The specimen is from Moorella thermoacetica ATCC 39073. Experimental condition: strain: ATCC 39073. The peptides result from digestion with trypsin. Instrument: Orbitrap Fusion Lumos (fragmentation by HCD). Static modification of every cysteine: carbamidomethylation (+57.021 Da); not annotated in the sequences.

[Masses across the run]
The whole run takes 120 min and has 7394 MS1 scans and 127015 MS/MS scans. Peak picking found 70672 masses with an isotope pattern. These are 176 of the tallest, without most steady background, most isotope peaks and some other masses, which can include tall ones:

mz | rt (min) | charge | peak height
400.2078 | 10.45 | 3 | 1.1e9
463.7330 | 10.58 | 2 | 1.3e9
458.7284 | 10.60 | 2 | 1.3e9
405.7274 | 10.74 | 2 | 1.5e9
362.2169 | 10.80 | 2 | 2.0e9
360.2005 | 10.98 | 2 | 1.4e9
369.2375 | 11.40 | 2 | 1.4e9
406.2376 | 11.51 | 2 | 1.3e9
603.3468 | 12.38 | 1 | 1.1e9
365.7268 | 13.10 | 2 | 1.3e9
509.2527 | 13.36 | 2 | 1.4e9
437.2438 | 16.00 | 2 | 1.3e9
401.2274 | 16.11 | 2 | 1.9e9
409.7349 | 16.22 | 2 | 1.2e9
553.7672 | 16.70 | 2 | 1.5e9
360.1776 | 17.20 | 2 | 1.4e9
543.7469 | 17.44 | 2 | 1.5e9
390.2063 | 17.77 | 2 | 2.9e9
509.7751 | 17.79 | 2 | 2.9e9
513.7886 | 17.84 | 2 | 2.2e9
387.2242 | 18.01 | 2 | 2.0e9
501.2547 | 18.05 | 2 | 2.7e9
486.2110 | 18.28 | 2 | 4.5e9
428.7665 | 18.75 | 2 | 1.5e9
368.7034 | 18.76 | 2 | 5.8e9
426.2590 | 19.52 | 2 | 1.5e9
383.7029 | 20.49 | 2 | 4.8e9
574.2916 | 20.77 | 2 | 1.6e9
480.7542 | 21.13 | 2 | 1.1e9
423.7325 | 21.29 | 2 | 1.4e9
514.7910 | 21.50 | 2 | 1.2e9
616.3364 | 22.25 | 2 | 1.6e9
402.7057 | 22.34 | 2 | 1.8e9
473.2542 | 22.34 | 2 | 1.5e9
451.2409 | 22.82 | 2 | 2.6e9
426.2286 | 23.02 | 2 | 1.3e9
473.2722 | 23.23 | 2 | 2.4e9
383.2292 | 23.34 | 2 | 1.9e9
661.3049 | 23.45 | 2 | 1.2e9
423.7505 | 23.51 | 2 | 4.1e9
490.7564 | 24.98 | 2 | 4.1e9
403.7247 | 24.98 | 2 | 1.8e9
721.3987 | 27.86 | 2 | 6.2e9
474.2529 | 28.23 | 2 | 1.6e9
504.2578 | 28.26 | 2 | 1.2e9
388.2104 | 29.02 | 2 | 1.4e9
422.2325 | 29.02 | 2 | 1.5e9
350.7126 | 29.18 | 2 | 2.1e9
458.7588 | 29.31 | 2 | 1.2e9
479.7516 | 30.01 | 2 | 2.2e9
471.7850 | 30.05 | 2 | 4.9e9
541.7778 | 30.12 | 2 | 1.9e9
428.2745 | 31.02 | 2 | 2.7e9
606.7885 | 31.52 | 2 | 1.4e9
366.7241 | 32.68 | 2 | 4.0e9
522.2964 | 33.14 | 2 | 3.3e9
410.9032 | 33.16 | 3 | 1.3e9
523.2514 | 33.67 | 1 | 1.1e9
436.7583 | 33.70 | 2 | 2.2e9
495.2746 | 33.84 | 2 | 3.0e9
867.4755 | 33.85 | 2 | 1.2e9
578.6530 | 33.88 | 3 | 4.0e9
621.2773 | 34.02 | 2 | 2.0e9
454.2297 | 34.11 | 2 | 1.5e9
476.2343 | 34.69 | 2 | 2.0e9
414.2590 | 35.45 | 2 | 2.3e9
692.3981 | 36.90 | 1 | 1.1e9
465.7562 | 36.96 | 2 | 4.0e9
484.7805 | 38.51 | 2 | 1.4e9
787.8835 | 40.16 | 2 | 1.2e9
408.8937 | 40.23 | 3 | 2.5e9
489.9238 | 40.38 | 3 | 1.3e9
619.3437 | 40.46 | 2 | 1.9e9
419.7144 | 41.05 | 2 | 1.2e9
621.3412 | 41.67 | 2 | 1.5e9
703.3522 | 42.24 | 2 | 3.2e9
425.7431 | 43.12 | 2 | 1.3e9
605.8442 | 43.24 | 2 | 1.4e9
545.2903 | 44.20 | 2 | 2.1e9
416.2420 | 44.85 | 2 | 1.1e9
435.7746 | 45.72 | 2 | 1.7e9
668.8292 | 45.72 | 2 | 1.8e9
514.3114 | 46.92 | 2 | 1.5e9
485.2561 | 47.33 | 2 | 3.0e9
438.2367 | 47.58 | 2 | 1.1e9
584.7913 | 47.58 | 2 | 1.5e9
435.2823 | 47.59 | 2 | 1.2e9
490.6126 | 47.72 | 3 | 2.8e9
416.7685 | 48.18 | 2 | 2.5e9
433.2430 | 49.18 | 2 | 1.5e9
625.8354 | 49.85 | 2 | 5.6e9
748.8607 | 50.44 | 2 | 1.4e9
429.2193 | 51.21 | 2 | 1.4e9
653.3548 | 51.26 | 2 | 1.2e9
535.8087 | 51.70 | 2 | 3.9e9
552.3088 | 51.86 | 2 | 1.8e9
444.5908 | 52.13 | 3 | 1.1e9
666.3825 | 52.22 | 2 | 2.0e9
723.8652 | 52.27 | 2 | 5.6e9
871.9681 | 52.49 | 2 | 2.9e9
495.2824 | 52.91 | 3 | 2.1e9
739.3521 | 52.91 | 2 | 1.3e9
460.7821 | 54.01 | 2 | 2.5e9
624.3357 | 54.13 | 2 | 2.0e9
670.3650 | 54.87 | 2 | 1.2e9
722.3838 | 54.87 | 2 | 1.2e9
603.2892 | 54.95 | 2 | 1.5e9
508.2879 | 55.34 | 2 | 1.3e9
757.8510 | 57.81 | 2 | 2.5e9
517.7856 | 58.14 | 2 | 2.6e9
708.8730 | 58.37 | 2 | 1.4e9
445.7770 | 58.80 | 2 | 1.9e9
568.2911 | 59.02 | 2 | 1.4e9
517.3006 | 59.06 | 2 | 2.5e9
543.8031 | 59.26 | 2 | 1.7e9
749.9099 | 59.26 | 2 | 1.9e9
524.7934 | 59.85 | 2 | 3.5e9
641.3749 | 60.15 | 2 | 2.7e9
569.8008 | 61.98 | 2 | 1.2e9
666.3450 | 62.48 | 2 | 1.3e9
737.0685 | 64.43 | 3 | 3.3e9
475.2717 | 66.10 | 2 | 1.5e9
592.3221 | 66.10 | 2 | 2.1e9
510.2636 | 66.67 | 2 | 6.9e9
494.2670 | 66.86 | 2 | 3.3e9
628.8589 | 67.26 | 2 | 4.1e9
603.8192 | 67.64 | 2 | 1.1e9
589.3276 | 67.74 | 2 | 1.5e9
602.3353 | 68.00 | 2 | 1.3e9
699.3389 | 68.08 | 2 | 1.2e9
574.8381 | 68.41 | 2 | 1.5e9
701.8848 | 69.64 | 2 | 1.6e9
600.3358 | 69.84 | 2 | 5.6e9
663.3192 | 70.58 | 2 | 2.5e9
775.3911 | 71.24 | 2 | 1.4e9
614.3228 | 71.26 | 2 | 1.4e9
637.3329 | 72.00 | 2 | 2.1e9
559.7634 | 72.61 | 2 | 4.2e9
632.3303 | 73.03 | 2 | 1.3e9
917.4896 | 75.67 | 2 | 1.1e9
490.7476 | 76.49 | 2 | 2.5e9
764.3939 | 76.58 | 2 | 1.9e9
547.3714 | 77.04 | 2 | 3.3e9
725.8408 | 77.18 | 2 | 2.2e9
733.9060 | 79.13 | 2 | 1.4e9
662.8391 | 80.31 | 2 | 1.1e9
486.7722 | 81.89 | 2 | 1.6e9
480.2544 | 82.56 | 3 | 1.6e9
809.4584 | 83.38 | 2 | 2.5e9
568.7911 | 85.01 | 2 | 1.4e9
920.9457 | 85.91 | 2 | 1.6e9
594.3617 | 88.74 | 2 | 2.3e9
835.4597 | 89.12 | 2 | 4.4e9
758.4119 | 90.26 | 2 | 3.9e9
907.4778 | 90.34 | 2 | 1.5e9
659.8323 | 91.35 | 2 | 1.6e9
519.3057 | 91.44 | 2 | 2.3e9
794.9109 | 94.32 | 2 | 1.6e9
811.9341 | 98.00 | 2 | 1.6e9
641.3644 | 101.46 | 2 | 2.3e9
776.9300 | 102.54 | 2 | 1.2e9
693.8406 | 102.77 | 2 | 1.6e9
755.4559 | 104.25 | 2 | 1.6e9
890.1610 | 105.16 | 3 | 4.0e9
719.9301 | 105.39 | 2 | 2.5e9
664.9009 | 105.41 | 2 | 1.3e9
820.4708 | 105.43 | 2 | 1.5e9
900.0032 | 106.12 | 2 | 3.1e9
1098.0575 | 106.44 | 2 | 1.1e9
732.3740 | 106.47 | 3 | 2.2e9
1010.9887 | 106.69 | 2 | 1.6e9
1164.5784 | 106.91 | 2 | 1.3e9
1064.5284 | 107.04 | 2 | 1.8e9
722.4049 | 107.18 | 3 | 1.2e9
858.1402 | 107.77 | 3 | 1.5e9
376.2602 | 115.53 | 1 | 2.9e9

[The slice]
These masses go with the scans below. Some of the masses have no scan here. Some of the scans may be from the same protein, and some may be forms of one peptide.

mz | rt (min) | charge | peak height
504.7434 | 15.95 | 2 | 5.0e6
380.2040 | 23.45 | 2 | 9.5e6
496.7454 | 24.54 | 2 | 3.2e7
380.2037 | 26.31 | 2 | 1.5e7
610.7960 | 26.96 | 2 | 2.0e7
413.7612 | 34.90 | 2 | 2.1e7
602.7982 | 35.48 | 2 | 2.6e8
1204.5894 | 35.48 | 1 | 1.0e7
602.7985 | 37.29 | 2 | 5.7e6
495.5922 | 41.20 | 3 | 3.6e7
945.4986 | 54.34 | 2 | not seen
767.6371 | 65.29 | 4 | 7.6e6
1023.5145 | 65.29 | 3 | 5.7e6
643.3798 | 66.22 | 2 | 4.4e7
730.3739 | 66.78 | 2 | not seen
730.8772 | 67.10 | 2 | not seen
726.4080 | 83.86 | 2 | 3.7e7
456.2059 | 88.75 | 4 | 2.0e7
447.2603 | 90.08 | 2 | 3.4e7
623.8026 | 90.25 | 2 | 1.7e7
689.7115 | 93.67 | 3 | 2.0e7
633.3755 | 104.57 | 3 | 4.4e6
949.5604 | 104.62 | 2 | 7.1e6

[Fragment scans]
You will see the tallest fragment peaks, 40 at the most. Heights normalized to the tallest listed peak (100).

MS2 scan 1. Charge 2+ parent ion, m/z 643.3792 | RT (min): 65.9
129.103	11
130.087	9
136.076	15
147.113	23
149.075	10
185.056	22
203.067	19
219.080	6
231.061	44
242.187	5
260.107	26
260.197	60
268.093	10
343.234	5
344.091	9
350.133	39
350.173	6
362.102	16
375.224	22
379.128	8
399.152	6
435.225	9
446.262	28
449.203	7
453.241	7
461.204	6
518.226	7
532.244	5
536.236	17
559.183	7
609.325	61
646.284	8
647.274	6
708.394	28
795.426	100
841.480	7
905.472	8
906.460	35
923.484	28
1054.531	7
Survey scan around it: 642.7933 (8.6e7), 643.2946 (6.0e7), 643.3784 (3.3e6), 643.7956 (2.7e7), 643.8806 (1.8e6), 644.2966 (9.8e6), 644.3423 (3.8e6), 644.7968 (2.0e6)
Peak assignments: {"y1+": 147.11, "y3+": 343.23, "y8+": 841.48, "y1-H2O+": 129.10, "y1-NH3+": 130.09}
Leading candidate: ALFITSNPVPVK
Confidence: strong, 90%
Likely interfering peptide: DDMQSVYADIK/2 at m/z 642.79, with b2+ 231.06, y2+ 260.20, b3+ 362.10, y3+ 375.22, y4+ 446.26, y5+ 609.33, y6+ 708.39, y7+ 795.43, y8+ 923.48, y9+ 1054.53

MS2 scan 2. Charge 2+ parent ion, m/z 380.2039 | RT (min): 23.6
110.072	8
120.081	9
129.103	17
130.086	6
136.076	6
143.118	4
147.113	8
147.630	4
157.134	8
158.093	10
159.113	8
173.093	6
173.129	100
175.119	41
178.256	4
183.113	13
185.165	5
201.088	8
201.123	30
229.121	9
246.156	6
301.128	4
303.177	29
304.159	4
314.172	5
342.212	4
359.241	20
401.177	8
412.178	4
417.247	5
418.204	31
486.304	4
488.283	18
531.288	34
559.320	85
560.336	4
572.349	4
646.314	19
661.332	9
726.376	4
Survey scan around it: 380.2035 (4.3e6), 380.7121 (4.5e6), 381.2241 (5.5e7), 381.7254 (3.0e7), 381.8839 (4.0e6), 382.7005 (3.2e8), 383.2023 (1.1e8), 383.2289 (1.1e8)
Peak assignments: {"y1+": 175.12, "y2+": 246.16, "y3+": 303.18, "y4+": 418.20, "y5+": 531.29, "y6+": 646.31, "b2+": 229.12, "y1-NH3+": 158.09, "y4-NH3+": 401.18, "a2+": 201.12}
Leading candidate: LDLDGAR
Confidence: very strong, 99%

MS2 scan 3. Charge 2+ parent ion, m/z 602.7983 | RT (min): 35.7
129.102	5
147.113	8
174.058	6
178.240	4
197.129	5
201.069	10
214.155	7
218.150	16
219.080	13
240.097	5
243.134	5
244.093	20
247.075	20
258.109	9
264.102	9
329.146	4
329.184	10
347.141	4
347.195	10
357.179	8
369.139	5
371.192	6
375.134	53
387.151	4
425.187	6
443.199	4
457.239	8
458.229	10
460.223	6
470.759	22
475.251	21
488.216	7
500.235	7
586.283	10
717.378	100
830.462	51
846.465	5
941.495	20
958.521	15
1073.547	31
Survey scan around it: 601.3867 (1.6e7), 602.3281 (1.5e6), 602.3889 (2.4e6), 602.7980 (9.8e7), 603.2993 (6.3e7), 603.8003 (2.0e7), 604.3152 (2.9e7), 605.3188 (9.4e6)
Peak assignments: {"y1+": 147.11, "y2+": 218.15, "y3+": 347.20, "y4+": 475.25, "y6+": 717.38, "y7+": 830.46, "y8+": 958.52, "y9+": 1073.55, "b2+": 247.08, "b3+": 375.13, "b4+": 488.22, "y1-H2O+": 129.10, "y3-H2O+": 329.18, "y4-H2O+": 457.24, "y4-NH3+": 458.23, "y5-H2O+": 586.28, "y8-NH3+": 941.50, "y8-H2O++": 470.76, "a2+": 219.08, "a3+": 347.14, "a4+": 460.22, "internal-EQ-H2O": 240.10, "internal-LE": 243.13, "internal-DQ": 244.09, "internal-EQ": 258.11, "internal-QEA": 329.15, "internal-DQI": 357.18, "internal-EQE-H2O": 369.14, "internal-LEQ": 371.19, "internal-EQE": 387.15, "internal-LEQE": 500.24}
Leading candidate: MDQILEQEAK
Confidence: very strong, 99%

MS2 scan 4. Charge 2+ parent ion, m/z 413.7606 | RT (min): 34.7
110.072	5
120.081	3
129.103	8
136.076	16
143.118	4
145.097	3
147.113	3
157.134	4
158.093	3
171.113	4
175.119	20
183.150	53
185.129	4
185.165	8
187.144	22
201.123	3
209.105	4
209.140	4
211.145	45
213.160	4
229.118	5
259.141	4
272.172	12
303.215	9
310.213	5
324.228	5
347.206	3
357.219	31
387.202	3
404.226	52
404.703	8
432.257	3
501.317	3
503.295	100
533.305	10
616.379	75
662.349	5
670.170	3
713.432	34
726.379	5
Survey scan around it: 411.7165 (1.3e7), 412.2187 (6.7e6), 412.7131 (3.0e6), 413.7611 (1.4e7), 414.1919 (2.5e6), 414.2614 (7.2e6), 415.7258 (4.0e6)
Peak assignments: {"y1+": 175.12, "y3+": 347.21, "y4+": 404.23, "y5+": 503.30, "y6+": 616.38, "y7+": 713.43, "y7++": 357.22, "b2+": 211.15, "b3+": 324.23, "y1-NH3+": 158.09, "y2-NH3+": 259.14, "y4-NH3+": 387.20, "a2+": 183.15, "internal-LV-CO": 185.17, "internal-LV": 213.16, "internal-PLV": 310.21}
Leading candidate: LPLVGATR
Confidence: very strong, 99%

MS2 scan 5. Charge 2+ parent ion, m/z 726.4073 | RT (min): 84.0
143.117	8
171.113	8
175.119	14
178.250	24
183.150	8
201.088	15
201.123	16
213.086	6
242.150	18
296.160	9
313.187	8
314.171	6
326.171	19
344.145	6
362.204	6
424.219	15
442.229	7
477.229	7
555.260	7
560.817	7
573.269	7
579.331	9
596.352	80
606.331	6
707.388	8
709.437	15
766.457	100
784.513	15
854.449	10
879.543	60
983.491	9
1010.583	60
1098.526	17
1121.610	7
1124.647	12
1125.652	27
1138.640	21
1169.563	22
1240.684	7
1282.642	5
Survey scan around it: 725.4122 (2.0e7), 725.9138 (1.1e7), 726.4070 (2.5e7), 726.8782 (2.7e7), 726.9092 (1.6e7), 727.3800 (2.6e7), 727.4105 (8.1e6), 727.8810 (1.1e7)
Peak assignments: {"y1+": 175.12, "y6+": 596.35, "y7+": 709.44, "y8+": 766.46, "y9+": 879.54, "y10+": 1010.58, "y11+": 1138.64, "b2+": 201.09, "b3+": 314.17, "b4+": 442.23, "b5+": 573.27, "y6-NH3+": 579.33, "y11-NH3+": 1121.61, "b3-H2O+": 296.16, "b4-H2O+": 424.22, "b5-H2O+": 555.26, "internal-LQ": 242.15, "internal-ALQ": 313.19}
Leading candidate: EALQMLGLPAGPVR
Confidence: very strong, 99%
Likely interfering peptide: AVIADEFTFANVR/2 at m/z 726.88, with b2+ 171.11, y6+ 707.39, y7+ 854.45, y8+ 983.49, y9+ 1098.53, y10+ 1169.56, y11+ 1282.64

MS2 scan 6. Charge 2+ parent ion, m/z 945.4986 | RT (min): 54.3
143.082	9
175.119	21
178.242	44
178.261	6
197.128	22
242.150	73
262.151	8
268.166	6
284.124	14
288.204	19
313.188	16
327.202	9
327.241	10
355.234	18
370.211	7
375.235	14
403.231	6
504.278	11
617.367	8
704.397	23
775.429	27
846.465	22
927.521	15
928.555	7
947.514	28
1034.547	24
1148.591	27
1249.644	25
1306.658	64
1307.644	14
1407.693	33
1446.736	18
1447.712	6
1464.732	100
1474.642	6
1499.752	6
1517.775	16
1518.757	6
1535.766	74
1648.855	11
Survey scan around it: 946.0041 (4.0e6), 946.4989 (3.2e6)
Peak assignments: {"y1+": 175.12, "y2+": 262.15, "y3+": 375.24, "y4+": 504.28, "y5+": 617.37, "y6+": 704.40, "y7+": 775.43, "y8+": 846.47, "y9+": 947.51, "y10+": 1034.55, "y11+": 1148.59, "y12+": 1249.64, "y13+": 1306.66, "y15+": 1464.73, "y16+": 1535.77, "y17+": 1648.86, "b2+": 143.08, "b3+": 242.15, "b4+": 355.23, "y15-NH3+": 1447.71, "a4+": 327.24}
Leading candidate: AAVIAGTGTNSTAASIELSR
Confidence: very strong, 99%

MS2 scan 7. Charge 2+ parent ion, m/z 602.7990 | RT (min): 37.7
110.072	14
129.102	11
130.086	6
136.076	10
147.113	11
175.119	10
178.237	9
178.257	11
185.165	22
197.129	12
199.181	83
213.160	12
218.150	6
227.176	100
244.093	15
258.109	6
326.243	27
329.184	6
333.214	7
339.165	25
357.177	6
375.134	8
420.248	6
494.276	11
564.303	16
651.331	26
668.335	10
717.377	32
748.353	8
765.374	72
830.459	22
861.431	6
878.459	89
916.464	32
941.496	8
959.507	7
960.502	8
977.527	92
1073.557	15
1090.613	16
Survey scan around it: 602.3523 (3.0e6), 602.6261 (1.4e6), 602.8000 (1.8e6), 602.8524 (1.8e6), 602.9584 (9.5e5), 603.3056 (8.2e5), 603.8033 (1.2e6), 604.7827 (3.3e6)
Same precursor as scan 3, but 2 min later. Shared peaks include scan 3's b3+, y1+, y2+, y6+, y7+ and y9+.
Peak assignments: {"y1+": 147.11, "y2+": 218.15, "y6+": 717.38, "y7+": 830.46, "y9+": 1073.56, "b3+": 375.13, "y1-H2O+": 129.10, "y1-NH3+": 130.09, "y3-H2O+": 329.18, "y8-NH3+": 941.50}
Leading candidate: MDQILEQEAK
Confidence: strong, 90%

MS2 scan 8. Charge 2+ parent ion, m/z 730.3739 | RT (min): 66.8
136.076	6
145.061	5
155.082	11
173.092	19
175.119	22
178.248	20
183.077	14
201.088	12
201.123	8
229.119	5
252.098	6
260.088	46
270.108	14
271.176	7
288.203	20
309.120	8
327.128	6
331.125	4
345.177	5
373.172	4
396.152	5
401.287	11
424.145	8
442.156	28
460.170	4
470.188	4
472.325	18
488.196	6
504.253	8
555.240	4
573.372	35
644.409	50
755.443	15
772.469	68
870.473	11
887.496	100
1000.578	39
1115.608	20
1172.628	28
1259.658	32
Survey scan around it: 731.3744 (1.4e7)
Peak assignments: {"y1+": 175.12, "y2+": 288.20, "y3+": 401.29, "y4+": 472.33, "y5+": 573.37, "y6+": 644.41, "y7+": 772.47, "y8+": 887.50, "y9+": 1000.58, "y10+": 1115.61, "y11+": 1172.63, "y12+": 1259.66, "b2+": 201.09, "b5+": 460.17, "y2-NH3+": 271.18, "y7-NH3+": 755.44, "y8-NH3+": 870.47, "b2-H2O+": 183.08, "b3-H2O+": 270.11, "b4-H2O+": 327.13, "b5-H2O+": 442.16, "b6-H2O+": 555.24, "a2+": 173.09, "internal-SG": 145.06, "internal-DL-CO": 201.12, "internal-DL": 229.12, "internal-SGD": 260.09, "internal-ASGD": 331.13, "internal-SGDL": 373.17}
Leading candidate: EASGDLDQATAILR
Confidence: very strong, 99%

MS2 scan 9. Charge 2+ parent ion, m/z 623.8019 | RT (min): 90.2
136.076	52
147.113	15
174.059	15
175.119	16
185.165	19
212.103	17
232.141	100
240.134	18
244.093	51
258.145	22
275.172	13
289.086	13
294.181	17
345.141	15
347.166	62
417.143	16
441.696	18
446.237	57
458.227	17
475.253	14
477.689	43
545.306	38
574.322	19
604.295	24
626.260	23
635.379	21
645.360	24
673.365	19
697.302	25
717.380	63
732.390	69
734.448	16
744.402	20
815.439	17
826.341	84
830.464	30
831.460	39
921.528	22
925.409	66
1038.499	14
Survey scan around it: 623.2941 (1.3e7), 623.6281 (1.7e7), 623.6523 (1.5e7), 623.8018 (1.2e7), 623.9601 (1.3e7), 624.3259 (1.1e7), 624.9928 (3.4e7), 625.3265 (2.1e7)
Against scan 7, the neutral mass is about 42.01 Da heavier. Shared peaks include scan 7's y1+, y6+ and y7+. Shifted by that mass: that scan's b3+ to 417.14.
Peak assignments: {"y1+": 147.11, "y4+": 475.25, "y5+": 604.30, "y6+": 717.38, "y7+": 830.46, "b1+": 174.06, "b2+": 289.09, "b3+": 417.14, "y4-NH3+": 458.23}
Leading candidate: [+42.0106]-MDQILEQEAK
Confidence: very strong, 99%
Likely interfering peptide: MHEDIAEVLVSAADIQK/3 at m/z 623.65, with y2+ 275.17, y5+ 574.32, b5+ 626.26, y6+ 645.36, b6+ 697.30, y7+ 732.39, b7+ 826.34, y8+ 831.46, b8+ 925.41, b9+ 1038.50

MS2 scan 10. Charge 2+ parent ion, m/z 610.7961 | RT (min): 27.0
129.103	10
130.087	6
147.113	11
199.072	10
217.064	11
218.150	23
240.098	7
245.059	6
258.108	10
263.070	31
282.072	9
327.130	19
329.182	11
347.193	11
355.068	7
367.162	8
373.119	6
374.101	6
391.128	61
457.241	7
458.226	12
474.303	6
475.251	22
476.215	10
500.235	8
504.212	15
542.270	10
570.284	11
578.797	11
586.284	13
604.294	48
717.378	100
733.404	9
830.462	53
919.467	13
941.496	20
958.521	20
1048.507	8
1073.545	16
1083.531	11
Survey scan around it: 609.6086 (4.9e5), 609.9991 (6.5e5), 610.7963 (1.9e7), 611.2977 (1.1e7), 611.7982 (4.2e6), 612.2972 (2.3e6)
Compared with scan 7, the neutral mass is about 15.99 Da heavier. The peaks in common include that scan's y1+, y2+, y6+, y7+ and y9+. Moved by the same mass: scan 7's b3+ to 391.13.
Peak assignments: {"y1+": 147.11, "y2+": 218.15, "y3+": 347.19, "y4+": 475.25, "y5+": 604.29, "y6+": 717.38, "y7+": 830.46, "y8+": 958.52, "y9+": 1073.55, "b2+": 263.07, "b3+": 391.13, "b4+": 504.21, "y1-H2O+": 129.10, "y1-NH3+": 130.09, "y3-H2O+": 329.18, "y4-H2O+": 457.24, "y4-NH3+": 458.23, "y5-H2O+": 586.28, "y8-NH3+": 941.50, "b2-CH4SO+": 199.07, "b2-H2O+": 245.06, "b3-CH4SO+": 327.13, "b3-H2O+": 373.12, "b3-NH3+": 374.10, "a4+": 476.22, "parent-CH4SO++": 578.80, "internal-EQ-H2O": 240.10, "internal-EQ": 258.11, "internal-LEQE": 500.24}
Leading candidate: M[+15.9949]DQILEQEAK
Confidence: very strong, 99%

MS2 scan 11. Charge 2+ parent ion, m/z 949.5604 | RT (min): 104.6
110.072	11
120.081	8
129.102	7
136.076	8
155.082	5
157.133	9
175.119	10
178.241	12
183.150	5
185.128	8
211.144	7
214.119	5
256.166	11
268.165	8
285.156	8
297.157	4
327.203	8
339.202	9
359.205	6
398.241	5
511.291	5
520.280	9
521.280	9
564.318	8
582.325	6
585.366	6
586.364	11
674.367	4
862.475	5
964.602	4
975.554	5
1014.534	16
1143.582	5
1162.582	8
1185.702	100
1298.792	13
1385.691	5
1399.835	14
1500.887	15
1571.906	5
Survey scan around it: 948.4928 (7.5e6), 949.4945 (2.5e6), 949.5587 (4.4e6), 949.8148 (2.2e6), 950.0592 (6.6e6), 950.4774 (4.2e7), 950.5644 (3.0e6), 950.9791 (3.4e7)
Peak assignments: {"y1+": 175.12, "y3+": 359.21, "y7+": 862.48, "y8+": 975.55, "y10+": 1185.70, "y11+": 1298.79, "y12+": 1399.84, "y13+": 1500.89, "y14+": 1571.91, "b2+": 185.13, "b3+": 256.17, "b4+": 327.20, "b5+": 398.24, "b7-H2O+": 582.33, "a2+": 157.13, "internal-LP-CO": 183.15, "internal-LP": 211.14, "internal-AAA": 214.12, "immonium Y": 136.08}
Leading candidate: AIAAATTLPIILYNIPSR
Confidence: very strong, 99%

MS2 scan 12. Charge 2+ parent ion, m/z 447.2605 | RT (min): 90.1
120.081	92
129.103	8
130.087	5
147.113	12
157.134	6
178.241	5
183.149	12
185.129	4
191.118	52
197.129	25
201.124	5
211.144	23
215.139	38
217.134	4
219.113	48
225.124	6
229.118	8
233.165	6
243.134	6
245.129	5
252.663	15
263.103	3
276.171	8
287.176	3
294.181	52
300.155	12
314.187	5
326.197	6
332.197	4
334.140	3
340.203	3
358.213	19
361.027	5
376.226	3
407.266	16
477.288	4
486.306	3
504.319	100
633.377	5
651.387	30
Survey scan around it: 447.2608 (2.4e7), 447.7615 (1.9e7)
Peak assignments: {"y1+": 147.11, "y2+": 294.18, "y3+": 407.27, "y4+": 504.32, "y4++": 252.66, "y5+": 651.39, "y5++": 326.20, "b2+": 243.13, "y1-H2O+": 129.10, "y1-NH3+": 130.09, "y2-H2O+": 276.17, "y4-H2O+": 486.31, "b2-H2O+": 225.12, "a2+": 215.14, "internal-PL-CO": 183.15, "internal-PL": 211.14, "internal-FP-CO": 217.13, "internal-FP": 245.13, "internal-LFP": 358.21, "immonium F": 120.08}
Leading candidate: ELFPLFK
Confidence: very strong, 99%

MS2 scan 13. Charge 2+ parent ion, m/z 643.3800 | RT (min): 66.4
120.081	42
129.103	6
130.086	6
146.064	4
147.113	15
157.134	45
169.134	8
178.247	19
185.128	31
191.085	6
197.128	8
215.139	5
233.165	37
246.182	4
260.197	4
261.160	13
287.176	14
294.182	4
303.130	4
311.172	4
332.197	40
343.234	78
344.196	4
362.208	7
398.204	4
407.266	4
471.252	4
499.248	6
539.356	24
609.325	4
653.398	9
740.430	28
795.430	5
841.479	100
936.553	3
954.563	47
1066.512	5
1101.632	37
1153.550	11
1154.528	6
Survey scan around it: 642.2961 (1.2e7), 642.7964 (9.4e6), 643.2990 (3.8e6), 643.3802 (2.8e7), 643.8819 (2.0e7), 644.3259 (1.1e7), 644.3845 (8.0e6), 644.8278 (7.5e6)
Same precursor as scan 1 and at about the same time. Recurring here: scan 1's y1+, y3+ and y8+.
Peak assignments: {"y1+": 147.11, "y2+": 246.18, "y3+": 343.23, "y5+": 539.36, "y6+": 653.40, "y7+": 740.43, "y8+": 841.48, "y9+": 954.56, "y10+": 1101.63, "b2+": 185.13, "b3+": 332.20, "y1-H2O+": 129.10, "y1-NH3+": 130.09, "y7-NH3++": 362.21, "y9-H2O+": 936.55, "a2+": 157.13, "internal-PV-CO": 169.13, "internal-PV": 197.13, "internal-IT": 215.14, "internal-LF-CO": 233.17, "internal-LF": 261.16, "internal-PVP": 294.18, "internal-TSN": 303.13, "internal-NPV": 311.17, "internal-SNPV": 398.20, "immonium F": 120.08}
Leading candidate: ALFITSNPVPVK
Confidence: very strong, 99%

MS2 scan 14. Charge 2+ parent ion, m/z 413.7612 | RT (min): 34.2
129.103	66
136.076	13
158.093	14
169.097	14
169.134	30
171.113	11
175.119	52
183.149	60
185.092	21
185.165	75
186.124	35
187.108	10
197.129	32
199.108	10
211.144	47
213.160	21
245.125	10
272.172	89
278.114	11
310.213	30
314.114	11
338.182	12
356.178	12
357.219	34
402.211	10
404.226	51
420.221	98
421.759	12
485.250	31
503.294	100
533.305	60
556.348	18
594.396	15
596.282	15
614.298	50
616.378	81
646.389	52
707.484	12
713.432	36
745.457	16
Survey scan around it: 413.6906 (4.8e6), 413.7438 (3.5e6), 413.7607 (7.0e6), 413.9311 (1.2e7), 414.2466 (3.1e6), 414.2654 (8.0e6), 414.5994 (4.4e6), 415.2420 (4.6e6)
The same precursor as scan 4 and at about the same time. Shared peaks include scan 4's b2+, y1+, y4+, y5+, y6+, y7+ and y7++.
Peak assignments: {"y1+": 175.12, "y4+": 404.23, "y5+": 503.29, "y6+": 616.38, "y7+": 713.43, "y7++": 357.22, "b2+": 211.14, "y1-NH3+": 158.09, "a2+": 183.15, "internal-PLV": 310.21}
Leading candidate: LPLVGATR
Confidence: very strong, 99%
Likely interfering peptide: VLGKPVLLGTSR/3 at m/z 413.93, with b2+ 213.16, y4+ 420.22, y5+ 533.31, b6+ 594.40, y6+ 646.39, b7+ 707.48, y7+ 745.46

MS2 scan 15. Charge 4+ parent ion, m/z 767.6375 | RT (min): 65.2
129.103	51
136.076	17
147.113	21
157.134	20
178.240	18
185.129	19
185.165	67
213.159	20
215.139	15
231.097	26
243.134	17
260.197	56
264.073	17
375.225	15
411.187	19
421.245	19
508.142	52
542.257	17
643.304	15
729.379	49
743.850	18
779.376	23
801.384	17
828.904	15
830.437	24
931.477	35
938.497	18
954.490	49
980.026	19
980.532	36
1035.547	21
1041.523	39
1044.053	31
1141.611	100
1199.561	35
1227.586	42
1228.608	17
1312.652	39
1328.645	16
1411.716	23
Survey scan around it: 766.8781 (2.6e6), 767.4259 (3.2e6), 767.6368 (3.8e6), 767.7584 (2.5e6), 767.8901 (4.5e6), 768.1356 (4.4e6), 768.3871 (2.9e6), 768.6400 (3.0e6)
Peak assignments: {"y1+": 147.11, "y4+": 542.26, "y5+": 643.30, "y8+": 954.49, "y9+": 1041.52, "y11+": 1227.59, "y12+": 1328.65, "y14++": 743.85, "y15++": 779.38, "y16++": 828.90, "b2+": 185.13, "b12+": 1199.56, "b13+": 1312.65, "b14+": 1411.72, "b28+++": 931.48, "y1-H2O+": 129.10, "a2+": 157.13, "immonium Y": 136.08}
Leading candidate: LAAYLVDHGSDGLVVAGTTGESPTLTHEEK
Confidence: strong, 90%

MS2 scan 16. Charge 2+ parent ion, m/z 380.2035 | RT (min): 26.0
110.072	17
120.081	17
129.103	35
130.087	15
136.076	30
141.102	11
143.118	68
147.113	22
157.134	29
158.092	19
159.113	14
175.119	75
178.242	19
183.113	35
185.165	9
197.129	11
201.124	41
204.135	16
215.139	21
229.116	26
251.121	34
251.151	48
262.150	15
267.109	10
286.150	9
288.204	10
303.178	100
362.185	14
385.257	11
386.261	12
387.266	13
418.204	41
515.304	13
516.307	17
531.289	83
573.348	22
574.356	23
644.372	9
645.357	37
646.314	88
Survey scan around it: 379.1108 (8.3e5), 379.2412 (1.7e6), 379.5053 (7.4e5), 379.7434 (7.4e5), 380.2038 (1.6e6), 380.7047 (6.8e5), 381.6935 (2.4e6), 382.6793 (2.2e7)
Same precursor as scan 2, but 2 min later. Recurring here: scan 2's b2+, y1+, y3+, y4+, y5+ and y6+.
Peak assignments: {"y1+": 175.12, "y3+": 303.18, "y4+": 418.20, "y5+": 531.29, "y6+": 646.31, "b2+": 229.12, "y1-NH3+": 158.09, "y3-NH3+": 286.15, "a2+": 201.12}
Leading candidate: LDLDGAR
Confidence: very strong, 99%

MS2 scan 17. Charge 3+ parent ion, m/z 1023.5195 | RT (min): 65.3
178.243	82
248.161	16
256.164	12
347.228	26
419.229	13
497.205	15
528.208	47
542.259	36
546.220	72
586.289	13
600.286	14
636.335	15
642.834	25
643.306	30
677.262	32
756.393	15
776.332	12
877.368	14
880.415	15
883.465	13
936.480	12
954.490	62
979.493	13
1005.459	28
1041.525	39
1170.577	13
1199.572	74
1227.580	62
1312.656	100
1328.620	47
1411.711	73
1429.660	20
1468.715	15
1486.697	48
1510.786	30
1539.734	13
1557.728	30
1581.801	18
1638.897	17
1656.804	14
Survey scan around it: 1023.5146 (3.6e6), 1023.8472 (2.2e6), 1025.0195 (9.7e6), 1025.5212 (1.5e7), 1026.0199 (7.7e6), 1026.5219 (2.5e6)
Peak assignments: {"y4+": 542.26, "y5+": 643.31, "y6+": 756.39, "y8+": 954.49, "y9+": 1041.53, "y10+": 1170.58, "y11+": 1227.58, "y12+": 1328.62, "y13+": 1429.66, "y14+": 1486.70, "y15+": 1557.73, "y16+": 1656.80, "b3+": 256.16, "b4+": 419.23, "b8+": 883.47, "b12+": 1199.57, "b12++": 600.29, "b13+": 1312.66, "b14+": 1411.71, "b15+": 1510.79, "b16+": 1581.80, "y8-H2O+": 936.48, "y14-H2O+": 1468.72, "y15-H2O+": 1539.73}
Leading candidate: LAAYLVDHGSDGLVVAGTTGESPTLTHEEK as its M+1 isotope
Confidence: very strong, 99%

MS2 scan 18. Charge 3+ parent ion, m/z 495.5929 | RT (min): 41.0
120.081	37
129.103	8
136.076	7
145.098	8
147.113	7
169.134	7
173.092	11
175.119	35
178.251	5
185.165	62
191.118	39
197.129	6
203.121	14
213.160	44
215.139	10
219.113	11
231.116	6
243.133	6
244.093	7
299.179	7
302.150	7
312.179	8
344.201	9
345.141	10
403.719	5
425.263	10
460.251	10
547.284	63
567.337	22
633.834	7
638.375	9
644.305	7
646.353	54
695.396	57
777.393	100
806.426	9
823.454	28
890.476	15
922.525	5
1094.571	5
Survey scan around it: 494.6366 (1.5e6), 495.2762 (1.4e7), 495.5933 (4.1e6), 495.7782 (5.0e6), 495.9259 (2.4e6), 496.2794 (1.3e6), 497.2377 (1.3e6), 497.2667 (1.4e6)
Peak assignments: {"y1+": 175.12, "y2+": 312.18, "y3+": 425.26, "y5+": 567.34, "y6+": 638.38, "y7+": 695.40, "y8+": 823.45, "y9+": 922.53, "y11+": 1094.57, "y13++": 633.83, "b2+": 219.11, "y8-NH3+": 806.43, "y8-NH3++": 403.72, "b3-H2O+": 302.15, "b7-H2O+": 644.31, "a2+": 191.12, "internal-AGD": 244.09, "internal-TAGD": 345.14, "immonium F": 120.08}
Leading candidate: AFTAGDVQGAAALHR
Confidence: very strong, 99%
Likely interfering peptide: VLMVSAVDR/2 at m/z 495.28, with b2+ 213.16, b3+ 344.20, y4+ 460.25, y5+ 547.28, y6+ 646.35, y7+ 777.39, y8+ 890.48

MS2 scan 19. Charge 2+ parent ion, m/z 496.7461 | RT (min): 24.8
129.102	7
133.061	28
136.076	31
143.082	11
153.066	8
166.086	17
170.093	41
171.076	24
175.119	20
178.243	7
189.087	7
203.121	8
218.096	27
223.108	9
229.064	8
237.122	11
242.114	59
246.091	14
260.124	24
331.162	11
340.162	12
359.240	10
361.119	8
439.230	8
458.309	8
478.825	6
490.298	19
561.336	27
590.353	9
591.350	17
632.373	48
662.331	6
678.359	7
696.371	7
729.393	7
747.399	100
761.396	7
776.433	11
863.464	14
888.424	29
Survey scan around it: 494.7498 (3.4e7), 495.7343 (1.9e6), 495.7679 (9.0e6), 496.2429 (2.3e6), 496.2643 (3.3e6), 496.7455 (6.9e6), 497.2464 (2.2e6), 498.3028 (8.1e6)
Peak assignments: {"y1+": 175.12, "y4+": 490.30, "y5+": 561.34, "y6+": 632.37, "y7+": 747.40, "b2+": 246.09, "b3+": 361.12, "y7-H2O+": 729.39, "b2-NH3+": 229.06, "a2+": 218.10}
Leading candidate: NMDAATTLR
Confidence: very strong, 99%

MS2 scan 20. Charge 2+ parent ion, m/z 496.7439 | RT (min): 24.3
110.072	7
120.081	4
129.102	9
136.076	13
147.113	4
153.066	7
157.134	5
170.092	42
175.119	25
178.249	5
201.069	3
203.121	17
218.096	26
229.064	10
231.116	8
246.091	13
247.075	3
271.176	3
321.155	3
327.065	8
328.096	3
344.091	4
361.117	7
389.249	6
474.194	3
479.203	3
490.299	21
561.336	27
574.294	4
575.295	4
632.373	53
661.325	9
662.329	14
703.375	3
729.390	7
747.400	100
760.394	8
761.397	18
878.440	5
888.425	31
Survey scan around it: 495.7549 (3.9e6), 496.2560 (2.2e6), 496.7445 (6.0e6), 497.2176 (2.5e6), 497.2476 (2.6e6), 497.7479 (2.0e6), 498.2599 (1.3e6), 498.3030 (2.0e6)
Same precursor as scan 19 and at about the same time. Recurring here: scan 19's b2+, b3+, y1+, y4+, y5+, y6+ and y7+.
Peak assignments: {"y1+": 175.12, "y3+": 389.25, "y4+": 490.30, "y5+": 561.34, "y6+": 632.37, "y7+": 747.40, "y8+": 878.44, "b2+": 246.09, "b3+": 361.12, "y2-NH3+": 271.18, "y7-H2O+": 729.39, "b2-NH3+": 229.06, "b3-NH3+": 344.09, "a2+": 218.10, "internal-MD": 247.08}
Leading candidate: NMDAATTLR
Confidence: very strong, 99%

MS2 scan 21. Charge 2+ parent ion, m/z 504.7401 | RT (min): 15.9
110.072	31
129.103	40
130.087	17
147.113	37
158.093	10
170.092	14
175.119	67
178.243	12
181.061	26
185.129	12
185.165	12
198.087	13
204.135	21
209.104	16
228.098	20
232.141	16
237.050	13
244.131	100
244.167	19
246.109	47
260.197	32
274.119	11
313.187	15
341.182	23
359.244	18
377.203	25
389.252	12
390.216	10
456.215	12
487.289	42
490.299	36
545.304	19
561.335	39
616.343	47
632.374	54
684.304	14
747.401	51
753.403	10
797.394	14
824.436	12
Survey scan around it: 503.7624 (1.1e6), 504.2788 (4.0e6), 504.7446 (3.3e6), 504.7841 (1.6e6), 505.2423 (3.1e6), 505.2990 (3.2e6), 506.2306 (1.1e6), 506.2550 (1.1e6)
Against scan 19, the neutral mass is about 15.99 Da heavier. The peaks in common include scan 19's y1+, y4+, y5+, y6+ and y7+.
Peak assignments: {"y1+": 175.12, "y3+": 389.25, "y4+": 490.30, "y5+": 561.34, "y6+": 632.37, "y7+": 747.40, "y1-NH3+": 158.09, "b2-CH4SO+": 198.09, "internal-AAT": 244.13}
Leading candidate: NM[+15.9949]DAATTLR
Confidence: strong, 90%
Likely interfering peptide: IAAHAADLAR/2 at m/z 504.78, with b2+ 185.13, y3+ 359.24, y5+ 545.30, y6+ 616.34, y7+ 753.40, y8+ 824.44

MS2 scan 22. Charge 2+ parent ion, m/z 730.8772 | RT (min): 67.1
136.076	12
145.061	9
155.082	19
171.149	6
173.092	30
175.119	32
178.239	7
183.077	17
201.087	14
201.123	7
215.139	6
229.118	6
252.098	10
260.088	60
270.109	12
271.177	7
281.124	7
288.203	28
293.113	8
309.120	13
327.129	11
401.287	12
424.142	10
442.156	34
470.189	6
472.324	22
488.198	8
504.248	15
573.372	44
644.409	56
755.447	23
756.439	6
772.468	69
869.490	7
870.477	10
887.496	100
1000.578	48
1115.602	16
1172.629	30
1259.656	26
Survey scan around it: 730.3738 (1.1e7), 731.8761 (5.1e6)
Peak assignments: {"y1+": 175.12, "y2+": 288.20, "y3+": 401.29, "y4+": 472.32, "y5+": 573.37, "y6+": 644.41, "y7+": 772.47, "y8+": 887.50, "y9+": 1000.58, "y10+": 1115.60, "y11+": 1172.63, "y12+": 1259.66, "b2+": 201.09, "y2-NH3+": 271.18, "y7-NH3+": 755.45, "y8-H2O+": 869.49, "b2-H2O+": 183.08, "b3-H2O+": 270.11, "b4-H2O+": 327.13, "b5-H2O+": 442.16, "a2+": 173.09, "internal-SG": 145.06, "internal-DL-CO": 201.12, "internal-DL": 229.12, "internal-SGD": 260.09}
Leading candidate: EASGDLDQATAILR as its M+1 isotope
Confidence: very strong, 99%

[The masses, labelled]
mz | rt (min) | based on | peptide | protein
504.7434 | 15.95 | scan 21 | NM[+15.9949]DAATTLR | dapA
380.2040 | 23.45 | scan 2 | LDLDGAR | dapA
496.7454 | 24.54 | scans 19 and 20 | NMDAATTLR | dapA
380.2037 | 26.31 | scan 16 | LDLDGAR | dapA
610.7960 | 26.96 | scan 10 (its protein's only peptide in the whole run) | M[+15.9949]DQILEQEAK | Alkaline shock protein 23 (A0A1D7XBF3) (rests on one peptide)
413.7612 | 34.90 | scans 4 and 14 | LPLVGATR | dapA
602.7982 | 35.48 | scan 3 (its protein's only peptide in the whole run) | MDQILEQEAK | Alkaline shock protein 23 (A0A1D7XBF3) (rests on one peptide)
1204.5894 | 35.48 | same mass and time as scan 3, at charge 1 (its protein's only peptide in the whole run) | MDQILEQEAK | Alkaline shock protein 23 (A0A1D7XBF3) (rests on one peptide)
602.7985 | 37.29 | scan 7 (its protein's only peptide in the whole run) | MDQILEQEAK | Alkaline shock protein 23 (A0A1D7XBF3) (rests on one peptide)
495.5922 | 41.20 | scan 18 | AFTAGDVQGAAALHR | dapA
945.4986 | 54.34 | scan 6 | AAVIAGTGTNSTAASIELSR | dapA
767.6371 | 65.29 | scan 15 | LAAYLVDHGSDGLVVAGTTGESPTLTHEEK | dapA
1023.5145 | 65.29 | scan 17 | LAAYLVDHGSDGLVVAGTTGESPTLTHEEK as its M+1 isotope | dapA
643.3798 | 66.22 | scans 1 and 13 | ALFITSNPVPVK | dapA
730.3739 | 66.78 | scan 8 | EASGDLDQATAILR | dapA
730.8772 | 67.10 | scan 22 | EASGDLDQATAILR as its M+1 isotope | dapA
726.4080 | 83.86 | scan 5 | EALQMLGLPAGPVR | dapA
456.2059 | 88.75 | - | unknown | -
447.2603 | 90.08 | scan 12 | ELFPLFK | dapA
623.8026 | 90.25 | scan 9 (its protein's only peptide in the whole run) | [+42.0106]-MDQILEQEAK | Alkaline shock protein 23 (A0A1D7XBF3) (rests on one peptide)
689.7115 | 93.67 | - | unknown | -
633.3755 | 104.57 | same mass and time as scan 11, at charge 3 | AIAAATTLPIILYNIPSR | dapA
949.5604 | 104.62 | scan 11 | AIAAATTLPIILYNIPSR | dapA

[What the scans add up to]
- Scans 1, 2, 4, 5, 6, 8, 11, 12, 13, 14, 15, 16, 17, 18, 19, 20, 21 and 22: 11 peptides of 4-hydroxy-tetrahydrodipicolinate synthase (dapA, Q2RJK7). These scans cover residues 20-26, 28-57, 72-91, 122-139, 143-151, 163-176 and 221-276 of its 292 residues.